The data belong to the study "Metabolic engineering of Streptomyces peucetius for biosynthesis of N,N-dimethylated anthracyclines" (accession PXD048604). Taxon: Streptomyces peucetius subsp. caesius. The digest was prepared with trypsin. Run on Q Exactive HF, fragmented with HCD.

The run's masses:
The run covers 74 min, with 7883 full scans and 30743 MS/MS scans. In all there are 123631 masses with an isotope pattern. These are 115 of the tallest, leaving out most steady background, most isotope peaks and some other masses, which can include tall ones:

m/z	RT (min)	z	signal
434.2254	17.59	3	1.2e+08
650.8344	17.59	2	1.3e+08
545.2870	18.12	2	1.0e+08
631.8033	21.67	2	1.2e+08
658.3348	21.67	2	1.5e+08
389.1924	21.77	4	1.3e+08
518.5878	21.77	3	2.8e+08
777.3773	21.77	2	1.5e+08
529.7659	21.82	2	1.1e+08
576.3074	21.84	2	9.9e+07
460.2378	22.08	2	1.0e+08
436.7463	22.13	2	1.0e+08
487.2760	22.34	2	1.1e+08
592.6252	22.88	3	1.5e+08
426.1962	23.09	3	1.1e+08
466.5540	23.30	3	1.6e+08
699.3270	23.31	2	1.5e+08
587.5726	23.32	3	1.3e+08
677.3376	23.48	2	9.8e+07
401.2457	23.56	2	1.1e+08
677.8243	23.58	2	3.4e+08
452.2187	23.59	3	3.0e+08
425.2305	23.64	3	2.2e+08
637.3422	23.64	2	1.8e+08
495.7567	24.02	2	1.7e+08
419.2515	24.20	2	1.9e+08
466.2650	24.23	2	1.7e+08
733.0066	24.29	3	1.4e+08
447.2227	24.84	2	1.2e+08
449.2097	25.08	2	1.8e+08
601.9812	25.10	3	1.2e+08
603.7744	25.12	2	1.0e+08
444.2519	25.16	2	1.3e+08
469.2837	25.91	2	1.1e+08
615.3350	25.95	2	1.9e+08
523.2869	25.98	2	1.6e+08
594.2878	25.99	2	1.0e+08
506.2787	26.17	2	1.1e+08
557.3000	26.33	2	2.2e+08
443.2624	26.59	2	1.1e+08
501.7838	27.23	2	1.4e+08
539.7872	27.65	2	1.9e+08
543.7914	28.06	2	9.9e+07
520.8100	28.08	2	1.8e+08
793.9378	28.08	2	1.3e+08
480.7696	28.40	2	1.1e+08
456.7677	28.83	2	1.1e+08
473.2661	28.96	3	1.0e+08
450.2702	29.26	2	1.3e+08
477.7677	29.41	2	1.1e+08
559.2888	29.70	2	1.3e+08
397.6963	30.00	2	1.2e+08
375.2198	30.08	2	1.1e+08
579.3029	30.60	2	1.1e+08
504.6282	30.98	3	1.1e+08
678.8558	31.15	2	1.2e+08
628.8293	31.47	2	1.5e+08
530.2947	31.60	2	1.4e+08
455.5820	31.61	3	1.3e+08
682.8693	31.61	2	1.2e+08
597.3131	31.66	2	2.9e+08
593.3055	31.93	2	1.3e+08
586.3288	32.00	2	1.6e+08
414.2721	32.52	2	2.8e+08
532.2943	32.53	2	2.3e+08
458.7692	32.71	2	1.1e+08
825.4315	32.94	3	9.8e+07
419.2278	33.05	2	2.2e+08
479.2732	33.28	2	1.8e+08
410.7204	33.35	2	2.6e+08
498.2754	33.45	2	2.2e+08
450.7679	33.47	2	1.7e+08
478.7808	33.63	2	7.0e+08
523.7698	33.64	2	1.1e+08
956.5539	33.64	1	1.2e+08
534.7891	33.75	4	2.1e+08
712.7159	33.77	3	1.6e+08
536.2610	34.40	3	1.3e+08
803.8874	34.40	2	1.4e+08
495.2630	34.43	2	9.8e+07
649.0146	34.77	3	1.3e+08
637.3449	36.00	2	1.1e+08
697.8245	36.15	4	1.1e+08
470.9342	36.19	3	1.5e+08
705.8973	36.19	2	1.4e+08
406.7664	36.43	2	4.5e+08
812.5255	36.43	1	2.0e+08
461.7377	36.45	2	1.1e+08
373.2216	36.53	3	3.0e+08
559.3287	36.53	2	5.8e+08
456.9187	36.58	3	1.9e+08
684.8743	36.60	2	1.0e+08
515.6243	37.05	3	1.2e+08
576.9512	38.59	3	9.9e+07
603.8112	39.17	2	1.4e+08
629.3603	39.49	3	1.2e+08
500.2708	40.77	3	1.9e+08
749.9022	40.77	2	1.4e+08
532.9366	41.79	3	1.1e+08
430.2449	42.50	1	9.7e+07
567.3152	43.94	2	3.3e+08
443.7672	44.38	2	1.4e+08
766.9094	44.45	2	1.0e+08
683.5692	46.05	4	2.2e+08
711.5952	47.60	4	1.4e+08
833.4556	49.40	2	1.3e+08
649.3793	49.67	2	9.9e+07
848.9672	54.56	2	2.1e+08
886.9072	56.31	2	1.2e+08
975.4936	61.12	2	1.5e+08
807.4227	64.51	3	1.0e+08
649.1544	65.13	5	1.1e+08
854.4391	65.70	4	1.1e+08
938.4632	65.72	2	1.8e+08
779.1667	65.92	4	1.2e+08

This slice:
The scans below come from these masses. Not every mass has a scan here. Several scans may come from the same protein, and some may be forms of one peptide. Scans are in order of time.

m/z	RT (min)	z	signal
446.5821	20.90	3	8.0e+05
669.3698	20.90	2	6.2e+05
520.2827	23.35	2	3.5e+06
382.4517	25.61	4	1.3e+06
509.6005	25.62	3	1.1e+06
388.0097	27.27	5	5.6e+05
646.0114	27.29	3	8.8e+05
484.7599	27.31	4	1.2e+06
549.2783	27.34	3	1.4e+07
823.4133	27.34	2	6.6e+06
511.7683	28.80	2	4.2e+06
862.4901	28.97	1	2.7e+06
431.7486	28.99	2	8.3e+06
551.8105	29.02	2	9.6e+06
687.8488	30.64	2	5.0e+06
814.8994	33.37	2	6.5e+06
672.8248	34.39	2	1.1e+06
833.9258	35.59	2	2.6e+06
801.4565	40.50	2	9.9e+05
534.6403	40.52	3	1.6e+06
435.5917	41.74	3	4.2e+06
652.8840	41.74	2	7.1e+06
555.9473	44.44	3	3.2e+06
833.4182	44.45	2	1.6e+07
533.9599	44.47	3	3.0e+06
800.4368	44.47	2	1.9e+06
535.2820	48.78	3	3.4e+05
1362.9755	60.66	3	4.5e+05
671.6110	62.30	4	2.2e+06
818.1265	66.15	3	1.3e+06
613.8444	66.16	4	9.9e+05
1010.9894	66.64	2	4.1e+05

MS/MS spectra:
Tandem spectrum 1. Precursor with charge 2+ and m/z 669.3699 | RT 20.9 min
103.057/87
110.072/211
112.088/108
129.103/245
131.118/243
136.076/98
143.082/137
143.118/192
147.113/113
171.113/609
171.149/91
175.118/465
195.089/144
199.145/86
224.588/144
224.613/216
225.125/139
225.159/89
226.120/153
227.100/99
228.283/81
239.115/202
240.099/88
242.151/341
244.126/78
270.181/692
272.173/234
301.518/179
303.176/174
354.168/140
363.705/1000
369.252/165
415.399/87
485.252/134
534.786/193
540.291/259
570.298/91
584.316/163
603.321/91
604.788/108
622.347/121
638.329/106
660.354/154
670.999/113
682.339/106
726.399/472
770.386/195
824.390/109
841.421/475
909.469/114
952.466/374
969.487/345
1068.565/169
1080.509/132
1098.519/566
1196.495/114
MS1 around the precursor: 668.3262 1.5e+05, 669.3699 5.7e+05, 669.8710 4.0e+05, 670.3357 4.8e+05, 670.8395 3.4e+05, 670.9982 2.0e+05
Labelled peaks: 175.118 y1 +R; 272.173 y2 +P; 726.399 y7; 363.705 y7++; 841.421 y8 +D; 969.487 y9 +Q; 485.252 y9++; 1068.565 y10 +V; 534.786 y10++; 584.316 y11++ +V; 171.113 b2 +AV; 270.181 b3 +V; 369.252 b4 +V; 622.347 y6-NH3; 824.390 y8-NH3; 952.466 y9-NH3; 682.339 b7-NH3; 143.118 a2; 660.354 precursor-H2O++; 171.149 VV-CO internal; 199.145 VV internal; 112.088 Imm-R-NH3
ID: AVVVQDSPGGRPR (almost certain, 99%)

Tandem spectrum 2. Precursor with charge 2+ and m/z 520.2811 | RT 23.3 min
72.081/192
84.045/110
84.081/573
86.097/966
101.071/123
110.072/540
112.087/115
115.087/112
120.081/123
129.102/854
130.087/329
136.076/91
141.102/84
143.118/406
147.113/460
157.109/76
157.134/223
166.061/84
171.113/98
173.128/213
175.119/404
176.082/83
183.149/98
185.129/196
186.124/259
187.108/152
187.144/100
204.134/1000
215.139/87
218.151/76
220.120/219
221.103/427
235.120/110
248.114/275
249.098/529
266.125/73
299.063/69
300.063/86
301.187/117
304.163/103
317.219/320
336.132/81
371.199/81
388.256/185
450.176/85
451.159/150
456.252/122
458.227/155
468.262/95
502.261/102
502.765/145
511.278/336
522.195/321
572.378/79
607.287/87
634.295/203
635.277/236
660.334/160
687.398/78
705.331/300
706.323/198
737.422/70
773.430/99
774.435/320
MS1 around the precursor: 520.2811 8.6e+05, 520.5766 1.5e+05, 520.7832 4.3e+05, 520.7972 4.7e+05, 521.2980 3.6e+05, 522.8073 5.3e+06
Labelled peaks: 147.113 y1 +K; 204.134 y2 +G; 317.219 y3 +I; 388.256 y4 +A; 572.378 y6 +AL; 687.398 y7 +D; 774.435 y8 +S; 456.252 y9++ +H; 266.125 b2 +QH; 129.102 y1-H2O; 130.087 y1-NH3; 186.124 y2-H2O; 187.108 y2-NH3; 248.114 b2-H2O; 249.098 b2-NH3; 336.132 b3-NH3; 450.176 b4-H2O; 451.159 b4-NH3; 522.195 b5-NH3; 634.295 b6-H2O; 635.277 b6-NH3; 705.331 b7-H2O; 706.323 b7-NH3; 101.071 a1; 511.278 precursor-H2O++; 143.118 IG-CO internal; 157.134 AL-CO internal; 171.113 IG internal; 185.129 AL internal; 84.045 Imm-Q-NH3; 84.081 Imm-K-NH3; 86.097 Imm-L/I; 110.072 Imm-H
ID: QHSDALAIGK (almost certain, 99%)

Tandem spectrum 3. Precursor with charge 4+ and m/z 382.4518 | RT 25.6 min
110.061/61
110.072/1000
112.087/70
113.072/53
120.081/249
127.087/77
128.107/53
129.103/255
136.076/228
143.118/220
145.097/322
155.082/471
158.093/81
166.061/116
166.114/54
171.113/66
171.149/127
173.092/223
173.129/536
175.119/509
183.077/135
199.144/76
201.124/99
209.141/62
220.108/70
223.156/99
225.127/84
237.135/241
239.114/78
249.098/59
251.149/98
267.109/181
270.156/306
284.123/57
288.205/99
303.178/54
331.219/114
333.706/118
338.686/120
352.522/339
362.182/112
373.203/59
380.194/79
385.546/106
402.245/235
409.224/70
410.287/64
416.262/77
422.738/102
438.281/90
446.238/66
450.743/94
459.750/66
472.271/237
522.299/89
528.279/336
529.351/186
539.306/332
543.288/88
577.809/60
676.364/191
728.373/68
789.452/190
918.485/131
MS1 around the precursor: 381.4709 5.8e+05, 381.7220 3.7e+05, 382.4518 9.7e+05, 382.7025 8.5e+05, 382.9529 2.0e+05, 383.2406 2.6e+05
Labelled peaks: 175.119 y1 +R; 288.205 y2 +L; 402.245 y3 +N; 539.306 y4 +H; 270.156 y4++; 676.364 y5 +H; 338.686 y5++; 789.452 y6 +L; 918.485 y7 +E; 459.750 y7++; 528.279 y8++ +H; 352.522 y8+++; 577.809 y9++ +V; 385.546 y9+++; 409.224 y10+++ +A; 158.093 y1-NH3; 450.743 y7-H2O++; 183.077 b2-H2O; 284.123 b3-H2O; 173.092 a2; 143.118 AV-CO internal; 171.113 AV internal; 209.141 VH-CO internal; 223.156 LH-CO internal; 237.135 VH internal; 239.114 HE-CO internal; 249.098 HE-H2O internal; 251.149 LH internal; 267.109 HE internal; 362.182 HEL-H2O internal; 380.194 HEL internal; 110.072 Imm-H; 112.087 Imm-R-NH3
ID: EATAVHELHHNLR (almost certain, 99%)

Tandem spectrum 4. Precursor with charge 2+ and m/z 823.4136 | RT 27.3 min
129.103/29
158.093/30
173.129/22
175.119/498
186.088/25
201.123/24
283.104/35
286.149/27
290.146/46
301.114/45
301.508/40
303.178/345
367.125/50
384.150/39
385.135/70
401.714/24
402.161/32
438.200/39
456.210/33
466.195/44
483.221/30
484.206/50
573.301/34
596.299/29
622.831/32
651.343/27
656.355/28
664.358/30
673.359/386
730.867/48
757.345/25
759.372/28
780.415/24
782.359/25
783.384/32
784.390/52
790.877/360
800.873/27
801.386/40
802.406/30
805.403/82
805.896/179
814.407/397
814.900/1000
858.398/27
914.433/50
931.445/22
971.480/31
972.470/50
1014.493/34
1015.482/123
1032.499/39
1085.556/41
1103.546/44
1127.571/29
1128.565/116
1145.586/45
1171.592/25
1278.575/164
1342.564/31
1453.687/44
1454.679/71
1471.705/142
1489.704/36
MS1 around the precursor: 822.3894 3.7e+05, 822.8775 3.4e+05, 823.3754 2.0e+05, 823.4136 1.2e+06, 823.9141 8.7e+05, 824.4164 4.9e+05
Labelled peaks: 175.119 y1 +R; 290.146 y2 +D; 802.406 y6; 931.445 y7 +E; 1032.499 y8 +T; 1145.586 y9 +L; 573.301 y9++; 622.831 y10++ +V; 673.359 y11++ +T; 730.867 y12++ +D; 759.372 y13++ +G; 186.088 b2 +QG; 301.114 b3 +D; 402.161 b4 +T; 1471.705 b13; 656.355 y5-NH3; 914.433 y7-NH3; 1014.493 y8-H2O; 1015.482 y8-NH3; 1127.571 y9-H2O; 1128.565 y9-NH3; 664.358 y11-H2O++; 283.104 b3-H2O; 384.150 b4-H2O; 385.135 b4-NH3; 483.221 b5-H2O; 484.206 b5-NH3; 596.299 b6-H2O; 1453.687 b13-H2O; 1454.679 b13-NH3; 158.093 a2; 814.407 precursor-H2O++; 814.900 precursor-NH3++; 173.129 TV-CO internal; 201.123 TV internal
ID: QGDTVLTEEQVRDR (almost certain, 99%)

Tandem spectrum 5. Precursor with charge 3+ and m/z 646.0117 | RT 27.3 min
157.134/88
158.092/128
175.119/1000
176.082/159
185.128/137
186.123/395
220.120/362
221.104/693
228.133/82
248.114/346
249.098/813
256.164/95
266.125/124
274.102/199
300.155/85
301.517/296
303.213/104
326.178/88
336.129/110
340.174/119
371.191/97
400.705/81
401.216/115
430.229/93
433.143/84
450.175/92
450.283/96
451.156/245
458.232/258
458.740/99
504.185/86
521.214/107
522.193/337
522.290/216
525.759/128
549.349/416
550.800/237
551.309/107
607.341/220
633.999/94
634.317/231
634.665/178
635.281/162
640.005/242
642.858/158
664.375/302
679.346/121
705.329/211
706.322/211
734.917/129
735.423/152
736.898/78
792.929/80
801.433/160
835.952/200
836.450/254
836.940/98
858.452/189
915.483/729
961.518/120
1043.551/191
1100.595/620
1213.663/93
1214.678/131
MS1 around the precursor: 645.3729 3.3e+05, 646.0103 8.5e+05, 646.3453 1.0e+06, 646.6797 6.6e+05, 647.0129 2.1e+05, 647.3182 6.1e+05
Against scan 2, this peptide measures about 896.47 Da heavier. Recurring here: that scan's b2. Moved by the same mass: that scan's y2 to 1100.595 (y10 here), y3 to 1213.663 (y11 here).
Labelled peaks: 175.119 y1 +R; 303.213 y2 +K; 450.283 y3 +F; 549.349 y4 +V; 664.375 y5 +D; 801.433 y6 +H; 401.216 y6++; 858.452 y7 +G; 915.483 y8 +G; 522.290 y9++ +K; 1100.595 y10 +G; 550.800 y10++; 1213.663 y11 +I; 607.341 y11++; 642.858 y12++ +A; 734.917 y14++ +AL; 835.952 y16++ +SD; 266.125 b2 +QH; 158.092 y1-NH3; 248.114 b2-H2O; 249.098 b2-NH3; 336.129 b3-NH3; 450.175 b4-H2O; 451.156 b4-NH3; 521.214 b5-H2O; 522.193 b5-NH3; 635.281 b6-NH3; 705.329 b7-H2O; 706.322 b7-NH3; 640.005 precursor-H2O+++; 157.134 AL-CO internal; 185.128 AL internal; 186.123 GK internal; 256.164 ALA internal; 274.102 SDA internal; 300.155 DAL internal; 371.191 DALA internal; 735.423 y14++ M+1; 836.450 y16++ M+1
ID: QHSDALAIGKGGHDVFKR (almost certain, 99%)

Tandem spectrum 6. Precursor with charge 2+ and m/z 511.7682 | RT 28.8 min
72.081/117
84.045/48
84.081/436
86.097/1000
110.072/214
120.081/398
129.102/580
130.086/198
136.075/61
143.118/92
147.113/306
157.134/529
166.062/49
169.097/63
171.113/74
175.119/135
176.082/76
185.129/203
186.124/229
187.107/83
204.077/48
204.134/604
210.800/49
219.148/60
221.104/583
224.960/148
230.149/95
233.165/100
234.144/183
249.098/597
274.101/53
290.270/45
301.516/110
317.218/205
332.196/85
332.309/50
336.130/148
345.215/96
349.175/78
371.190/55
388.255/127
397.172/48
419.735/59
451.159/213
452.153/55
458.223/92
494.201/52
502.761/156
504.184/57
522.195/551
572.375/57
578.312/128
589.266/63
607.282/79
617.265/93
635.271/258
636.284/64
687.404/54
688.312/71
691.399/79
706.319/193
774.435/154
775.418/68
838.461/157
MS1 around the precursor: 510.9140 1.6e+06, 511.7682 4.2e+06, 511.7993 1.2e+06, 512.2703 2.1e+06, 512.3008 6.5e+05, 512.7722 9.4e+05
Against scan 2, the neutral mass is about 17.03 Da lighter. Shared peaks include scan 2's y1, y2, y3, y4, y6, y7 and y8. Moved by the same mass: that scan's b2 to 249.098.
Labelled peaks: 147.113 y1 +K; 204.134 y2 +G; 317.218 y3 +I; 388.255 y4 +A; 572.375 y6 +AL; 687.404 y7 +D; 774.435 y8 +S; 249.098 b2 +(pyro)-QH; 336.130 b3 +S; 451.159 b4 +D; 522.195 b5 +A; 706.319 b7 +LA; 129.102 y1-H2O; 130.086 y1-NH3; 186.124 y2-H2O; 187.107 y2-NH3; 504.184 b5-H2O; 617.265 b6-H2O; 84.045 a1; 221.104 a2; 494.201 a5; 502.761 precursor-H2O++; 143.118 IG-CO internal; 171.113 IG internal; 274.101 SDA internal; 371.190 DALA internal; 84.081 Imm-K-NH3; 86.097 Imm-L/I; 110.072 Imm-H
ID: (pyro)-QHSDALAIGK (almost certain, 99%)
Probably mixed in: AIFLTKDSK (2+, m/z 511.80): 185.129 b2; 234.144 y2; 332.196 b3; 578.312 y5; 691.399 y6; 838.461 y7

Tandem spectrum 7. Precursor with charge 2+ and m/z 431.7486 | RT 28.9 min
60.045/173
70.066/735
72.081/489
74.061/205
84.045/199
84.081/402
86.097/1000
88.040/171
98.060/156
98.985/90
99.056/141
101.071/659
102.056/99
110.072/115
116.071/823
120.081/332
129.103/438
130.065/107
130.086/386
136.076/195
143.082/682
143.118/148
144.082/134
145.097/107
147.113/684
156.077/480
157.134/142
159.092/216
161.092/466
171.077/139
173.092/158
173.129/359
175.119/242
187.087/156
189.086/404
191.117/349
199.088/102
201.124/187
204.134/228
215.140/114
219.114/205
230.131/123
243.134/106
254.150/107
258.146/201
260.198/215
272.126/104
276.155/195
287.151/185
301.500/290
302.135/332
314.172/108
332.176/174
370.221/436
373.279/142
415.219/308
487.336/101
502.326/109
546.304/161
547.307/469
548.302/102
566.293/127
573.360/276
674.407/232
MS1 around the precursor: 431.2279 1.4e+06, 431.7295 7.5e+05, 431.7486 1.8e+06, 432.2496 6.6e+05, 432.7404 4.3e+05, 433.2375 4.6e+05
Labelled peaks: 147.113 y1 +K; 260.198 y2 +L; 373.279 y3 +L; 502.326 y4 +E; 573.360 y5 +A; 674.407 y6 +T; 189.086 b2 +ST; 129.103 y1-H2O; 130.086 y1-NH3; 171.077 b2-H2O; 272.126 b3-H2O; 60.045 a1; 161.092 a2; 302.135 TAE internal; 314.172 AEL internal; 415.219 TAEL internal; 74.061 Imm-T; 84.045 Imm-E-H2O; 84.081 Imm-K-NH3; 86.097 Imm-L/I; 102.056 Imm-E
ID: STTAELLK (almost certain, 99%)

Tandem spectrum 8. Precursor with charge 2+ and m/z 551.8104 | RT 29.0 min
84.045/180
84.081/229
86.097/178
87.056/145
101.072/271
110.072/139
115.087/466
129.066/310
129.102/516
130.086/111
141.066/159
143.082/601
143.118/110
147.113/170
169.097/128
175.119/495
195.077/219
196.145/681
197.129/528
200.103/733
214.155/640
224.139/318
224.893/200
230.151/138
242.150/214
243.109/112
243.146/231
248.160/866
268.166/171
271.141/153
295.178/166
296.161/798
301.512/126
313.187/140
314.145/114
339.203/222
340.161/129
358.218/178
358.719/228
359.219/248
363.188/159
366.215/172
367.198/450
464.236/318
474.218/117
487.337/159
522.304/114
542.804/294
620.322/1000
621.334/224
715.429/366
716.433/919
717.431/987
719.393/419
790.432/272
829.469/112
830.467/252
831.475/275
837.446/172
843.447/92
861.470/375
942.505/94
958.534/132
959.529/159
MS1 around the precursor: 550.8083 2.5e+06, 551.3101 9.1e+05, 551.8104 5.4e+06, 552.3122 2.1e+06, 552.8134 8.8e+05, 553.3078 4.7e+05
Labelled peaks: nothing assigned
ID: unassigned

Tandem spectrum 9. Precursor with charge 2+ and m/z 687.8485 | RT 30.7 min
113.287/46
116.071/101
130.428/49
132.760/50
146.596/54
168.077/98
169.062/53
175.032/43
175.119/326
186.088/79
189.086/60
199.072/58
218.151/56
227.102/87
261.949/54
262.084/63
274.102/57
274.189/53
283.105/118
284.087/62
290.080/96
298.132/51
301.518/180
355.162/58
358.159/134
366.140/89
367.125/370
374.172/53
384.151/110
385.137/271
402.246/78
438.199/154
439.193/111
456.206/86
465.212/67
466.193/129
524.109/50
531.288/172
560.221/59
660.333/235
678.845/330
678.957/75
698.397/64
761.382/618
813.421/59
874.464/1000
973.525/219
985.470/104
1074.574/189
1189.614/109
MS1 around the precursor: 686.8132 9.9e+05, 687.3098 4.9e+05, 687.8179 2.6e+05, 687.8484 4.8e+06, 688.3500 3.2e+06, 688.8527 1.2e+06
Against scan 4, the neutral mass is about 271.13 Da lighter. Recurring here: that scan's b2 and y1. Moved by the same mass: scan 4's y6 to 531.288 (y4 here), y8 to 761.382 (y6 here), y9 to 874.464 (y7 here).
Labelled peaks: 175.119 y1 +R; 274.189 y2 +V; 402.246 y3 +Q; 531.288 y4 +E; 660.333 y5 +E; 761.382 y6 +T; 874.464 y7 +L; 973.525 y8 +V; 1074.574 y9 +T; 1189.614 y10 +D; 186.088 b2 +QG; 168.077 b2-H2O; 169.062 b2-NH3; 283.105 b3-H2O; 284.087 b3-NH3; 384.151 b4-H2O; 385.137 b4-NH3; 678.845 precursor-H2O++; 274.102 GDT internal
ID: QGDTVLTEEQVR (almost certain, 99%)

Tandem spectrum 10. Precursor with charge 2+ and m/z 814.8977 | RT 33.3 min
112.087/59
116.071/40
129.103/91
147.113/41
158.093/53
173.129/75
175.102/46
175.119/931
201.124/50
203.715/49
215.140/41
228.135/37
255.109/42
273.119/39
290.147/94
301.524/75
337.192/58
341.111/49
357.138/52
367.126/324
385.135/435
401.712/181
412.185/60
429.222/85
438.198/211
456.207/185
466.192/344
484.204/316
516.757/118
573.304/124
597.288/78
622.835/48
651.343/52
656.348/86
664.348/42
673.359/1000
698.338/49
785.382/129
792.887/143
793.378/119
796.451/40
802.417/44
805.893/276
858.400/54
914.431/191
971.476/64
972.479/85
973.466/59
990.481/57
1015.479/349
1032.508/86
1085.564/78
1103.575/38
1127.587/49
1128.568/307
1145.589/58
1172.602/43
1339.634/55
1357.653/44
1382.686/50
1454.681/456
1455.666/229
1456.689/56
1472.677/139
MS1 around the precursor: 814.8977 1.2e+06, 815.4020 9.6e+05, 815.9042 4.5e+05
Against scan 4, this peptide measures about 17.03 Da lighter. Recurring here: that scan's y1, y2, y6, y8, y9, y9++, y10++ and y11++. Moved by the same mass: that scan's b4 to 385.135, b13 to 1454.681.
Labelled peaks: 175.119 y1 +R; 290.147 y2 +D; 802.417 y6; 1032.508 y8 +TE; 516.757 y8++; 1145.589 y9 +L; 573.304 y9++; 622.835 y10++ +V; 673.359 y11++ +T; 385.135 b4; 484.204 b5 +V; 597.288 b6 +L; 698.338 b7 +T; 1339.634 b12; 1454.681 b13 +D; 158.093 y1-NH3; 273.119 y2-NH3; 429.222 y3-NH3; 656.348 y5-NH3; 785.382 y6-NH3; 914.431 y7-NH3; 1015.479 y8-NH3; 1127.587 y9-H2O; 1128.568 y9-NH3; 664.348 y11-H2O++; 367.126 b4-H2O; 466.192 b5-H2O; 357.138 a4; 456.207 a5; 805.893 precursor-H2O++; 173.129 TV-CO internal; 201.124 TV internal; 215.140 LT internal; 228.135 QV internal; 112.087 Imm-R-NH3
ID: (pyro)-QGDTVLTEEQVRDR (almost certain, 99%)

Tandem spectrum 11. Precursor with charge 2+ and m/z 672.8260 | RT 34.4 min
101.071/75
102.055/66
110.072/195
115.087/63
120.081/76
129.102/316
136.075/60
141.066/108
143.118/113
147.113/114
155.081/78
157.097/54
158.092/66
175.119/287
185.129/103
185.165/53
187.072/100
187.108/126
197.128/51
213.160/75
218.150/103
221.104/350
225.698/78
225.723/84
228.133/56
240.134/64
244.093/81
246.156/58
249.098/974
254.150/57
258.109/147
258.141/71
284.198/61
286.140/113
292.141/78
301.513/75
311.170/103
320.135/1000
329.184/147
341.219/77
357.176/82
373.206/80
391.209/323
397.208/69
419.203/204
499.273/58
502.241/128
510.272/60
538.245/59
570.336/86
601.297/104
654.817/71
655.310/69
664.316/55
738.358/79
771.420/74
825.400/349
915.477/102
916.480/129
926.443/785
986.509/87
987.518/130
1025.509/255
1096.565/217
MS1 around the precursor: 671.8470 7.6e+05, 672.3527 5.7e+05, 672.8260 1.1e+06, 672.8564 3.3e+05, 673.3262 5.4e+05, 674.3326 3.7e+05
Labelled peaks: 175.119 y1 +R; 538.245 y4 +MMT; 738.358 y6 +TV; 825.400 y7 +S; 926.443 y8 +T; 1025.509 y9 +V; 1096.565 y10 +A; 249.098 b2 +(pyro)-QH; 320.135 b3 +A; 419.203 b4 +V; 158.092 y1-NH3; 502.241 b5-H2O; 221.104 a2; 292.141 a3; 391.209 a4; 664.316 precursor-NH3++; 101.071 Imm-Q; 110.072 Imm-H
ID: (pyro)-QHAVTSTVMMTR (almost certain, 99%)

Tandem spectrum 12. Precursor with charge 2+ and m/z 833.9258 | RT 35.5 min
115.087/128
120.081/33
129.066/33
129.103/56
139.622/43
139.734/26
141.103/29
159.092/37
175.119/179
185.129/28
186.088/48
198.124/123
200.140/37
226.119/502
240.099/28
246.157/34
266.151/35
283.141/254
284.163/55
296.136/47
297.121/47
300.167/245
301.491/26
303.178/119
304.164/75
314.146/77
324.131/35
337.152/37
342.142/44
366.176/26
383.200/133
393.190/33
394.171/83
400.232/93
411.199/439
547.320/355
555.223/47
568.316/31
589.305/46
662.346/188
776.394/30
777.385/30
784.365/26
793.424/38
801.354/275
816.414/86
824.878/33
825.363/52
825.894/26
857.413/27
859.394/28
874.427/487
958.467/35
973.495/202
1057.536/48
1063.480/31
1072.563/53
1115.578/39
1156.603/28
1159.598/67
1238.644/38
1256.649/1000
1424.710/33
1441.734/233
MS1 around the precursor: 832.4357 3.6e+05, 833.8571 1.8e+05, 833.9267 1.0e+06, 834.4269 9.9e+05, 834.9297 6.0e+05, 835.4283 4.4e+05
Labelled peaks: 175.119 y1 +R; 547.320 y5; 662.346 y6 +D; 874.427 y8 +PD; 973.495 y9 +V; 1072.563 y10 +V; 1159.598 y11 +S; 1256.649 y12 +P; 1441.734 y14 +GQ; 226.119 b2 +PQ; 283.141 b3 +G; 411.199 b4 +Q; 793.424 b8; 1238.644 y12-H2O; 1424.710 y14-NH3; 393.190 b4-H2O; 394.171 b4-NH3; 776.394 b8-NH3; 198.124 a2; 186.088 QG internal; 266.151 PSV-H2O internal; 284.163 PSV internal; 314.146 QGQ internal
ID: PQGQPSVVPDDGLTTR (almost certain, 99%)

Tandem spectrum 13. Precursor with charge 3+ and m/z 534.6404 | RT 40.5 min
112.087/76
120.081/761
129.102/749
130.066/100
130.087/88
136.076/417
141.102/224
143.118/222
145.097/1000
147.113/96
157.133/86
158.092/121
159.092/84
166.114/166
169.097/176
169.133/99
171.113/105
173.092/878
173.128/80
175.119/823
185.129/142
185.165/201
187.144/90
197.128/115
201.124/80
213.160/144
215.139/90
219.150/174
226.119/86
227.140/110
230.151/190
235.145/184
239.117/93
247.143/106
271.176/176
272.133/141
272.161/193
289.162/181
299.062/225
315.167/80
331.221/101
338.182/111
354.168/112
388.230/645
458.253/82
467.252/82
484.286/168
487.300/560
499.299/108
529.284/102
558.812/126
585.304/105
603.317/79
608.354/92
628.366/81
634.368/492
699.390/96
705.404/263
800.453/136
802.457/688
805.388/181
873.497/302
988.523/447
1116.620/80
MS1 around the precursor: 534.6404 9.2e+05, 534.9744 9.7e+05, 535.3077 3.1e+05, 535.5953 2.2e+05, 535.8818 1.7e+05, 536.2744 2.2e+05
Labelled peaks: 175.119 y1 +R; 289.162 y2 +N; 388.230 y3 +V; 487.300 y4 +V; 634.368 y5 +F; 705.404 y6 +A; 802.457 y7 +P; 873.497 y8 +A; 988.523 y9 +D; 1116.620 y10 +K; 558.812 y10++; 173.092 b2 +TA; 272.161 b3 +V; 800.453 b8; 158.092 y1-NH3; 272.133 y2-NH3; 145.097 a2; 141.102 AP-CO internal; 143.118 AV-CO internal; 169.097 AP internal; 171.113 AV internal; 185.165 VL-CO internal; 187.144 LT-CO internal; 197.128 LT-H2O internal; 213.160 VL internal; 215.139 LT internal; 219.150 FV-CO internal; 230.151 TK internal; 247.143 FV internal; 315.167 KDA internal; 112.087 Imm-R-NH3; 120.081 Imm-F
ID: TAVLTKDAPAFVVNR (almost certain, 99%)

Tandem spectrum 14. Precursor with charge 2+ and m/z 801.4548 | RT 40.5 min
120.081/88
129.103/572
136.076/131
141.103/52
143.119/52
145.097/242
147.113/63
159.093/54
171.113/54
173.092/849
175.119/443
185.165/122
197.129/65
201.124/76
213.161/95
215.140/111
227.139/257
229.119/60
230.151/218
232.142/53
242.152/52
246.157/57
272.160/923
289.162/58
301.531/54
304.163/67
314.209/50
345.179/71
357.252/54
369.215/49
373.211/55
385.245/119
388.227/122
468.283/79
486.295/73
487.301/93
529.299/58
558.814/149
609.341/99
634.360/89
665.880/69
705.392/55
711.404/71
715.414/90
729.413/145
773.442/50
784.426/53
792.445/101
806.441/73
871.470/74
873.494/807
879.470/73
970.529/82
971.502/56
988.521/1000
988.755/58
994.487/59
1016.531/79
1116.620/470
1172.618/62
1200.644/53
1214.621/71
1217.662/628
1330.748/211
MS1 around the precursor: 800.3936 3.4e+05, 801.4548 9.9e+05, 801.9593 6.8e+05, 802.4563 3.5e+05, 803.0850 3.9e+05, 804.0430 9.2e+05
The same neutral mass as scan 13, in a different charge state and at about the same time. The peaks in common include scan 13's y2, y3, y4, y5, y8, y9, y10 and y10++.
Labelled peaks: 175.119 y1 +R; 289.162 y2 +N; 388.227 y3 +V; 487.301 y4 +V; 634.360 y5 +F; 873.494 y8 +APA; 988.521 y9 +D; 1116.620 y10 +K; 558.814 y10++; 1217.662 y11 +T; 609.341 y11++; 1330.748 y12 +L; 665.880 y12++; 715.414 y13++ +V; 173.092 b2 +TA; 272.160 b3 +V; 385.245 b4 +L; 486.295 b5 +T; 729.413 b7 +KD; 971.502 y9-NH3; 1200.644 y11-NH3; 468.283 b5-H2O; 711.404 b7-H2O; 145.097 a2; 357.252 a4; 792.445 precursor-H2O++; 143.119 AV-CO internal; 171.113 AV internal; 185.165 VL-CO internal; 197.129 LT-H2O internal; 213.161 VL internal; 215.140 LT internal; 230.151 TK internal; 314.209 VLT internal; 345.179 TKD internal; 120.081 Imm-F
ID: TAVLTKDAPAFVVNR (almost certain, 99%)

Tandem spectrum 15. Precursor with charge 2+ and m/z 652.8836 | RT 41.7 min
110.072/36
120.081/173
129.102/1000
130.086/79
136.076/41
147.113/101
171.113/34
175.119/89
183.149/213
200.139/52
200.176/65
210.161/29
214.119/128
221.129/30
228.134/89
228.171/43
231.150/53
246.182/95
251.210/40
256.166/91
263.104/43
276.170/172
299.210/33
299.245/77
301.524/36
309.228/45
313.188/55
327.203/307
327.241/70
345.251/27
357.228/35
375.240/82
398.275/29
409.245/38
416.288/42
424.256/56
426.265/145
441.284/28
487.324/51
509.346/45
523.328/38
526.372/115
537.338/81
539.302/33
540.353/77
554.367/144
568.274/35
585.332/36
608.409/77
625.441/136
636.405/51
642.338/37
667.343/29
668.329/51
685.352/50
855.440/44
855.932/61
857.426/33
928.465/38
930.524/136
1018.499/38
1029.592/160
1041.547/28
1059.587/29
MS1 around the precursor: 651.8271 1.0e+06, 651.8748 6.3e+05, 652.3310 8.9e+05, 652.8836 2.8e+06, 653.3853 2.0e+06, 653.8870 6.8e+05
Labelled peaks: 147.113 y1 +K; 246.182 y2 +V; 345.251 y3 +V; 416.288 y4 +A; 487.324 y5 +A; 930.524 y9; 1029.592 y10 +V; 276.170 b2 +FK; 375.240 b3 +V; 1059.587 b10; 129.102 y1-H2O; 130.086 y1-NH3; 228.171 y2-H2O; 327.241 y3-H2O; 398.275 y4-H2O; 357.228 b3-H2O; 256.166 LAA internal; 120.081 Imm-F
ID: FKVSENLAAVVK (almost certain, 99%)

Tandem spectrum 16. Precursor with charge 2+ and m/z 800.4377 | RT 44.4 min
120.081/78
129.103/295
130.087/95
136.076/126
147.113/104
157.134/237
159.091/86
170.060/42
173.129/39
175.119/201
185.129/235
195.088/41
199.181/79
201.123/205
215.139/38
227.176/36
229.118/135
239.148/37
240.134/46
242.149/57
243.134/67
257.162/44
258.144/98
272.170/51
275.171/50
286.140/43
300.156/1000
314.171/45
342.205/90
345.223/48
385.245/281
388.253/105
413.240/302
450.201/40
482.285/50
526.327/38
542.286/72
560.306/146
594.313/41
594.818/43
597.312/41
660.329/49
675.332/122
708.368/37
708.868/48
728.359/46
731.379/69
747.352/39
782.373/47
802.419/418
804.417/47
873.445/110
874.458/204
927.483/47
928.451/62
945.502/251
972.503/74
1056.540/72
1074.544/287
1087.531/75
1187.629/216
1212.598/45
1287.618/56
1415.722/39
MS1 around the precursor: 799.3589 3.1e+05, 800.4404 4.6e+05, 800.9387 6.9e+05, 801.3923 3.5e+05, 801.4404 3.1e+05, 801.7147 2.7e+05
Labelled peaks: 147.113 y1 +K; 275.171 y2 +Q; 388.253 y3 +L; 560.306 y5 +GD; 675.332 y6 +D; 874.458 y8 +AK; 945.502 y9 +A; 1074.544 y10 +E; 1187.629 y11 +I; 594.313 y11++; 708.368 y13++ +DI; 185.129 b2 +AL; 300.156 b3 +D; 413.240 b4 +I; 526.327 b5 +I; 129.103 y1-H2O; 130.087 y1-NH3; 257.162 y2-H2O; 258.144 y2-NH3; 927.483 y9-H2O; 1056.540 y10-H2O; 157.134 a2; 385.245 a4; 199.181 II-CO internal; 201.123 LD-CO internal; 215.139 IE-CO internal; 227.176 II internal; 229.118 LD internal; 242.149 LQ internal; 243.134 IE internal; 286.140 GDL internal; 314.171 IEA internal; 342.205 LDI internal; 594.818 y11++ M+1; 708.868 y13++ M+1
ID: ALDIIEAAKDGDLQK (almost certain, 99%)

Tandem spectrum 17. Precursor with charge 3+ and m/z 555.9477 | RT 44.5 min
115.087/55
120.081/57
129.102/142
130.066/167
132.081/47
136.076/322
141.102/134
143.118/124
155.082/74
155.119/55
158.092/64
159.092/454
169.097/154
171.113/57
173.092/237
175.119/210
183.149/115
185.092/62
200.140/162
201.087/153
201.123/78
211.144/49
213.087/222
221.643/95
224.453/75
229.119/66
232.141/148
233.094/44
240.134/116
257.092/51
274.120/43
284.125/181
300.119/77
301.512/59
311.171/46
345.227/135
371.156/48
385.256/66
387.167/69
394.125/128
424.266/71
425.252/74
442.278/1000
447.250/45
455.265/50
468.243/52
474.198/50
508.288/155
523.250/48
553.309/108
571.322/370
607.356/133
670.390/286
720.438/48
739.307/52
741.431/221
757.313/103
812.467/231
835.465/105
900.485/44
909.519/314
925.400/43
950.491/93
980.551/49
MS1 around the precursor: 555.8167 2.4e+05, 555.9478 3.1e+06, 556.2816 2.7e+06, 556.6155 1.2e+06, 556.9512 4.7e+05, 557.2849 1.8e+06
Labelled peaks: 175.119 y1 +R; 232.141 y2 +G; 345.227 y3 +I; 442.278 y4 +P; 221.643 y4++; 571.322 y5 +E; 670.390 y6 +V; 741.431 y7 +A; 812.467 y8 +A; 909.519 y9 +P; 455.265 y9++; 980.551 y10 +A; 201.087 b2 +AE; 387.167 b3 +W; 474.198 b4 +S; 757.313 b7 +PDA; 925.400 b9 +PA; 158.092 y1-NH3; 424.266 y4-H2O; 425.252 y4-NH3; 553.309 y5-H2O; 739.307 b7-H2O; 173.092 a2; 141.102 AP-CO internal; 143.118 AV-CO internal; 169.097 AP internal; 171.113 AV internal; 183.149 PI-CO internal; 185.092 SP internal; 201.123 VE-CO internal; 211.144 PI internal; 213.087 PD internal; 229.119 VE internal; 240.134 APA internal; 274.120 WS internal; 284.125 PDA internal; 300.119 SPD internal; 311.171 APAA internal; 371.156 SPDA internal; 468.243 PAAVE internal; 523.250 PDAPAA internal; 159.092 Imm-W
ID: AEWSPDAPAAVEPIGR (almost certain, 99%)

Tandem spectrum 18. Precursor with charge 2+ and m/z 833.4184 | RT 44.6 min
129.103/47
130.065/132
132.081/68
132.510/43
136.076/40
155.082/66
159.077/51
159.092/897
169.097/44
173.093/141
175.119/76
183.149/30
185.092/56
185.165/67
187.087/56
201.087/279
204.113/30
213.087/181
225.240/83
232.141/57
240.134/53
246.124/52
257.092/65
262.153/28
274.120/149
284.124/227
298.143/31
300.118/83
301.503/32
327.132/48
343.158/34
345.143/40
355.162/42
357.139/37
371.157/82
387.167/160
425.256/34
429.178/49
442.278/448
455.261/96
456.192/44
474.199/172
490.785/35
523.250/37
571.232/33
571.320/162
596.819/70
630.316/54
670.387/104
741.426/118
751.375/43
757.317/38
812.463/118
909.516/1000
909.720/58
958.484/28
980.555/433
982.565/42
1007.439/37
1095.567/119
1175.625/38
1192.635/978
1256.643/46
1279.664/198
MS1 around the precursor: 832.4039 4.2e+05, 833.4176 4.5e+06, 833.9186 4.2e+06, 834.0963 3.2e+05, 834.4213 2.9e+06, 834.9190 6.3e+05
Same neutral mass as scan 17, at another charge and at about the same time. Shared peaks include that scan's y4, y5, y6, y7, y8, y9, y9++ and y10.
Labelled peaks: 175.119 y1 +R; 232.141 y2 +G; 442.278 y4 +PI; 571.320 y5 +E; 670.387 y6 +V; 741.426 y7 +A; 812.463 y8 +A; 909.516 y9 +P; 455.261 y9++; 980.555 y10 +A; 490.785 y10++; 1192.635 y12 +PD; 596.819 y12++; 1279.664 y13 +S; 201.087 b2 +AE; 387.167 b3 +W; 474.199 b4 +S; 757.317 b7 +PDA; 425.256 y4-NH3; 456.192 b4-H2O; 173.093 a2; 169.097 AP internal; 185.092 SP internal; 213.087 PD internal; 240.134 APA internal; 246.124 WS-CO internal; 274.120 WS internal; 284.124 PDA internal; 300.118 SPD internal; 355.162 DAPA internal; 371.157 SPDA internal; 523.250 PDAPAA internal; 159.092 Imm-W
ID: AEWSPDAPAAVEPIGR (almost certain, 99%)

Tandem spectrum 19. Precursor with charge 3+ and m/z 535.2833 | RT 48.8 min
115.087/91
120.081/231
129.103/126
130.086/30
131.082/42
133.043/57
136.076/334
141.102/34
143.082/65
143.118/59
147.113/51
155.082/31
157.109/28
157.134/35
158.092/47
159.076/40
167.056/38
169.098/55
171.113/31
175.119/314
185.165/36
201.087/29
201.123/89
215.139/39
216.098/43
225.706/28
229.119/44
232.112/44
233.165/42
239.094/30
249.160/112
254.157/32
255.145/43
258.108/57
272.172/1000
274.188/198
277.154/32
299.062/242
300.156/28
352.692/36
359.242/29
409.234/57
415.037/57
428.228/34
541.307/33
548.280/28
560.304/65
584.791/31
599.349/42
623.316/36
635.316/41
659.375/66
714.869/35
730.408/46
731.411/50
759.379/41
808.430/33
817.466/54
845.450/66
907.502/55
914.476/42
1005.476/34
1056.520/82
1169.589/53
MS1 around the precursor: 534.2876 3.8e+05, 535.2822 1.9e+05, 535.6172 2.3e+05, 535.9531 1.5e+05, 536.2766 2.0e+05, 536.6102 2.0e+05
Labelled peaks: 175.119 y1 +R; 272.172 y2 +P; 599.349 y5 +VLD; 759.379 y6 +C(cam); 277.154 b2 +YL; 548.280 b4 +DR; 635.316 b5 +S; 845.450 b7 +PL; 1005.476 b8 +C(cam); 157.109 y1-H2O; 158.092 y1-NH3; 255.145 y2-NH3; 428.228 y7-NH3++; 249.160 a2; 201.123 LD-CO internal; 229.119 LD internal; 133.043 Imm-C(cam); 136.076 Imm-Y
ID: YLDRSPLC(cam)VLDPR (almost certain, 99%)

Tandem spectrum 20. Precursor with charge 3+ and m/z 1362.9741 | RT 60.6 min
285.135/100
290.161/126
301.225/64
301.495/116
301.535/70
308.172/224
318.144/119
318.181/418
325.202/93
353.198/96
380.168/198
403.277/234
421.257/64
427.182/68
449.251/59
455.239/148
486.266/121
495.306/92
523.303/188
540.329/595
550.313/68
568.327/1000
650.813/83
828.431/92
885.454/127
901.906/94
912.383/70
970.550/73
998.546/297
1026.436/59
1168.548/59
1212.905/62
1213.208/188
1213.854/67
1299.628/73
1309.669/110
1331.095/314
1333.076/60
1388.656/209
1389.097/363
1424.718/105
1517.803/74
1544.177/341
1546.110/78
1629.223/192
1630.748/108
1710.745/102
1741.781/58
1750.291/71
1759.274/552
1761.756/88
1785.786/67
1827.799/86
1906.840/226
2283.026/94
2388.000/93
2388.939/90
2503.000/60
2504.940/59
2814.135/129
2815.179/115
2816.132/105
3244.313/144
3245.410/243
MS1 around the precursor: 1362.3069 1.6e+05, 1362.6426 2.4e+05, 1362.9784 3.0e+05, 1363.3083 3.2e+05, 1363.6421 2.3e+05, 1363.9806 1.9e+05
Labelled peaks: 486.266 y4; 1299.628 y11; 901.906 y15++; 1331.095 y22++; 1544.177 y26++; 1629.223 y28++ +GL; 1710.745 y29++ +Y; 1759.274 y30++ +P; 1827.799 y31++ +H; 318.181 b3 +FIG; 568.327 b5 +IH; 828.431 b7 +PY; 885.454 b8 +G; 998.546 b9 +L; 1309.669 b12 +PVD; 1424.718 b13 +D; 2283.026 b20; 1168.548 y10-NH3; 1785.786 y15-NH3; 1750.291 y30-H2O++; 550.313 b5-H2O; 540.329 a5; 970.550 a9; 308.172 GIH internal; 318.144 PYG internal; 421.257 IGIH internal; 427.182 PVDD internal
ID: FIGIHPYGLPVDDSSTIFC(cam)YPNYENPANTC(cam)RPDVR picked at isotope +2 (highly likely, 90%)

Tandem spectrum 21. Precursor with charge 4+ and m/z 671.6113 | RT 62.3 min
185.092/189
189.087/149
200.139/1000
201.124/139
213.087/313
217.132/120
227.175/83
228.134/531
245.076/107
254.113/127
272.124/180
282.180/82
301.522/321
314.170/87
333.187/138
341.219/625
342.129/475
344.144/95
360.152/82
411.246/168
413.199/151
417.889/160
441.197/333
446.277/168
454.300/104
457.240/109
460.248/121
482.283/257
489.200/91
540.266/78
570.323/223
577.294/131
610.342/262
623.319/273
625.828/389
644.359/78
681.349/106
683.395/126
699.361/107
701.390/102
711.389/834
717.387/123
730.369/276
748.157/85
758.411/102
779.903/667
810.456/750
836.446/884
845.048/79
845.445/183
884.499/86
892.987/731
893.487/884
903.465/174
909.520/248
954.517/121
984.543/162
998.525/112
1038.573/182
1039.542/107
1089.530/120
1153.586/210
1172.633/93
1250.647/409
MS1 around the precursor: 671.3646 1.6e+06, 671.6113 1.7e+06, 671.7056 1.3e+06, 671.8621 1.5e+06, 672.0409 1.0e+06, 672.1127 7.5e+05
Labelled peaks: 411.246 y3 +HVR; 482.283 y4 +A; 610.342 y5 +Q; 711.389 y6 +T; 810.456 y7 +V; 909.520 y8 +V; 1038.573 y9 +E; 1153.586 y10 +D; 1250.647 y11 +P; 625.828 y11++; 699.361 y12++ +F; 189.087 b2 +ST; 272.124 b3-H2O; 954.517 b10-H2O; 314.170 AEL internal; 342.129 PDE internal; 344.144 DEV internal; 441.197 PDEV internal; 489.200 FPDE internal; 540.266 PDEVV internal
ID: STTAELLKGAAELFPDEVVTQAHVR picked at isotope +1 (almost certain, 99%)

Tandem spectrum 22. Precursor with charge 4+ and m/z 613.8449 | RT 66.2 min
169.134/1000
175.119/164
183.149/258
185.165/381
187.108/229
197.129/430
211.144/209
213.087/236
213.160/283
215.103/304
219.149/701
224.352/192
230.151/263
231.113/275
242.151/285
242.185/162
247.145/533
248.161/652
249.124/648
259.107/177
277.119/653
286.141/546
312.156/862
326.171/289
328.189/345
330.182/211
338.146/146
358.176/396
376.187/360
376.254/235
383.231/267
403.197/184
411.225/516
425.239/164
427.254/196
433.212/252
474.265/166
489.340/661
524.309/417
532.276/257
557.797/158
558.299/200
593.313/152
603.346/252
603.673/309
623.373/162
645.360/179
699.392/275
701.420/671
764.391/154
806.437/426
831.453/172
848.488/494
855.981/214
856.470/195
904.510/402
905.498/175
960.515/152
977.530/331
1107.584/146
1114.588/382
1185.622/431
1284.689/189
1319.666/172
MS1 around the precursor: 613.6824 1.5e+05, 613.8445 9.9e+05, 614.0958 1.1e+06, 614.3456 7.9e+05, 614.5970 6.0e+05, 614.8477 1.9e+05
Labelled peaks: 248.161 y2 +TK; 376.254 y3 +K; 489.340 y4 +L; 701.420 y6 +PD; 848.488 y7 +F; 977.530 y8 +E; 1114.588 y9 +H; 557.797 y9++; 1185.622 y10 +A; 593.313 y10++; 1284.689 y11 +V; 699.392 y12++ +L; 806.437 y14++ +DV; 855.981 y15++ +V; 904.510 y16++ +P; 603.346 y16+++; 286.141 b3 +GVE; 433.212 b4 +F; 532.276 b5 +V; 645.360 b6 +L; 230.151 y2-H2O; 831.453 y7-NH3; 960.515 y8-NH3; 312.156 PVD internal; 326.171 PDL internal; 328.189 DVL internal; 338.146 AHE internal; 358.176 VEF-H2O internal; 376.187 VEF internal; 411.225 PVDV internal; 425.239 LPVD internal; 427.254 VDVL internal; 524.309 PVDVL internal; 623.373 PVDVLV internal; 558.299 y9++ M+1
ID: GVEFVLPVDVLVAHEFPDLKTK (almost certain, 99%)

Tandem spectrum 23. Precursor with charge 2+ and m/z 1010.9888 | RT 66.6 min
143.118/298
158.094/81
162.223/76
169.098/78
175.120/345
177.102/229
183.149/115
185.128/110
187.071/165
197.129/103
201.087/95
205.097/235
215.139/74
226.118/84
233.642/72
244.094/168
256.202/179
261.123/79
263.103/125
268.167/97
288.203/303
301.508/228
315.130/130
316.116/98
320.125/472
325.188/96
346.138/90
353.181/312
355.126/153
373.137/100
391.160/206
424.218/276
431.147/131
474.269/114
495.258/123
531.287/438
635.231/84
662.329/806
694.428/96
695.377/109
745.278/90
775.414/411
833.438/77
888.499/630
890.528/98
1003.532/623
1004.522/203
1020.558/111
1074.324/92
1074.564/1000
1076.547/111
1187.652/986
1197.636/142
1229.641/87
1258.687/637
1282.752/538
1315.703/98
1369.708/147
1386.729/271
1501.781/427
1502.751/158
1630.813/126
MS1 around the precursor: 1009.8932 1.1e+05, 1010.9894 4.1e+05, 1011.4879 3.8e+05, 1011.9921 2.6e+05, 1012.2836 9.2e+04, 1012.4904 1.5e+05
Labelled peaks: 175.120 y1 +R; 288.203 y2 +L; 474.269 y4 +GE; 531.287 y5 +G; 662.329 y6 +M; 775.414 y7 +I; 888.499 y8 +L; 1003.532 y9 +D; 1074.564 y10 +A; 1187.652 y11 +L; 1258.687 y12 +A; 1501.781 y14 +DQ; 1630.813 y15 +E; 205.097 b2 +GF; 320.125 b3 +D; 391.160 b4 +A; 635.231 b6 +ED; 158.094 y1-NH3; 1369.708 y13-NH3; 745.278 b7-H2O; 177.102 a2; 185.128 AL internal; 187.071 DA internal; 201.087 AE internal; 244.094 DQ internal; 263.103 FD internal; 315.130 DQA internal; 316.116 DAE internal; 355.126 EDQ-H2O internal; 373.137 EDQ internal
ID: GFDAEDQALADLIMGGELR (almost certain, 99%)

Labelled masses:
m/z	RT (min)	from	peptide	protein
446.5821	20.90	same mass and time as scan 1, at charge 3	AVVVQDSPGGRPR	3'-5' exonuclease (A0ABY6I2B5)
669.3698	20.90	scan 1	AVVVQDSPGGRPR	3'-5' exonuclease (A0ABY6I2B5)
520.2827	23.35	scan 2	QHSDALAIGK	3-hydroxyacyl-CoA dehydrogenase NAD-binding domain-containing protein (A0ABY6IHF2)
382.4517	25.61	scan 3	EATAVHELHHNLR	-
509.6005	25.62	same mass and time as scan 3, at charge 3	EATAVHELHHNLR	-
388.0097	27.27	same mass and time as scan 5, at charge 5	QHSDALAIGKGGHDVFKR	3-hydroxyacyl-CoA dehydrogenase NAD-binding domain-containing protein (A0ABY6IHF2)
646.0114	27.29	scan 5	QHSDALAIGKGGHDVFKR	3-hydroxyacyl-CoA dehydrogenase NAD-binding domain-containing protein (A0ABY6IHF2)
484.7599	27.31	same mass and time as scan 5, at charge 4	QHSDALAIGKGGHDVFKR	3-hydroxyacyl-CoA dehydrogenase NAD-binding domain-containing protein (A0ABY6IHF2)
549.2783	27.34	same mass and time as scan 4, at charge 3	QGDTVLTEEQVRDR	3-hydroxyacyl-CoA dehydrogenase NAD-binding domain-containing protein (A0ABY6IHF2)
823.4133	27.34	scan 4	QGDTVLTEEQVRDR	3-hydroxyacyl-CoA dehydrogenase NAD-binding domain-containing protein (A0ABY6IHF2)
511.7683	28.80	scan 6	(pyro)-QHSDALAIGK	3-hydroxyacyl-CoA dehydrogenase NAD-binding domain-containing protein (A0ABY6IHF2)
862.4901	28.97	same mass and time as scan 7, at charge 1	STTAELLK	3-hydroxyacyl-CoA dehydrogenase NAD-binding domain-containing protein (A0ABY6IHF2)
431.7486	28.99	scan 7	STTAELLK	3-hydroxyacyl-CoA dehydrogenase NAD-binding domain-containing protein (A0ABY6IHF2)
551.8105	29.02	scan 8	no label	-
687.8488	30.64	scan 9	QGDTVLTEEQVR	3-hydroxyacyl-CoA dehydrogenase NAD-binding domain-containing protein (A0ABY6IHF2)
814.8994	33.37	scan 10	(pyro)-QGDTVLTEEQVRDR	3-hydroxyacyl-CoA dehydrogenase NAD-binding domain-containing protein (A0ABY6IHF2)
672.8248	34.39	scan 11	(pyro)-QHAVTSTVMMTR	-
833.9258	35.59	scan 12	PQGQPSVVPDDGLTTR	-
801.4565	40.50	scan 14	TAVLTKDAPAFVVNR	3-hydroxyacyl-CoA dehydrogenase NAD-binding domain-containing protein (A0ABY6IHF2)
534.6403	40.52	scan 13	TAVLTKDAPAFVVNR	3-hydroxyacyl-CoA dehydrogenase NAD-binding domain-containing protein (A0ABY6IHF2)
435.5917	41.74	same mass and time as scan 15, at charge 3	FKVSENLAAVVK	3-hydroxyacyl-CoA dehydrogenase NAD-binding domain-containing protein (A0ABY6IHF2)
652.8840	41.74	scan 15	FKVSENLAAVVK	3-hydroxyacyl-CoA dehydrogenase NAD-binding domain-containing protein (A0ABY6IHF2)
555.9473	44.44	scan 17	AEWSPDAPAAVEPIGR	-
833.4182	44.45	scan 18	AEWSPDAPAAVEPIGR	-
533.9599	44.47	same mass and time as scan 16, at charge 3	ALDIIEAAKDGDLQK	3-hydroxyacyl-CoA dehydrogenase NAD-binding domain-containing protein (A0ABY6IHF2)
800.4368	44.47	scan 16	ALDIIEAAKDGDLQK	3-hydroxyacyl-CoA dehydrogenase NAD-binding domain-containing protein (A0ABY6IHF2)
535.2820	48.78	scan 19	YLDRSPLC(cam)VLDPR	3'-5' exonuclease (A0ABY6I2B5)
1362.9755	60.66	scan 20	FIGIHPYGLPVDDSSTIFC(cam)YPNYENPANTC(cam)RPDVR picked at isotope +2	-
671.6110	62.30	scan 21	STTAELLKGAAELFPDEVVTQAHVR picked at isotope +1	3-hydroxyacyl-CoA dehydrogenase NAD-binding domain-containing protein (A0ABY6IHF2)
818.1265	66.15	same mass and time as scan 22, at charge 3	GVEFVLPVDVLVAHEFPDLKTK	-
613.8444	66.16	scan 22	GVEFVLPVDVLVAHEFPDLKTK	-
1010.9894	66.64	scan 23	GFDAEDQALADLIMGGELR	3-hydroxyacyl-CoA dehydrogenase NAD-binding domain-containing protein (A0ABY6IHF2)

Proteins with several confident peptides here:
- Scans 1 and 19: 2 peptides of 3'-5' exonuclease (OGH68_06315, A0ABY6I2B5). These scans cover residues 30-42 and 124-136 of its 241 residues.
- Scans 2, 4, 5, 6, 7, 9, 10, 13, 14, 15, 16, 21 and 23: 10 peptides of 3-hydroxyacyl-CoA dehydrogenase NAD-binding domain-containing protein (OGH68_29135, A0ABY6IHF2). These scans cover residues 2-26, 104-121, 277-310, 514-528, 590-601 and 627-640 of its 709 residues.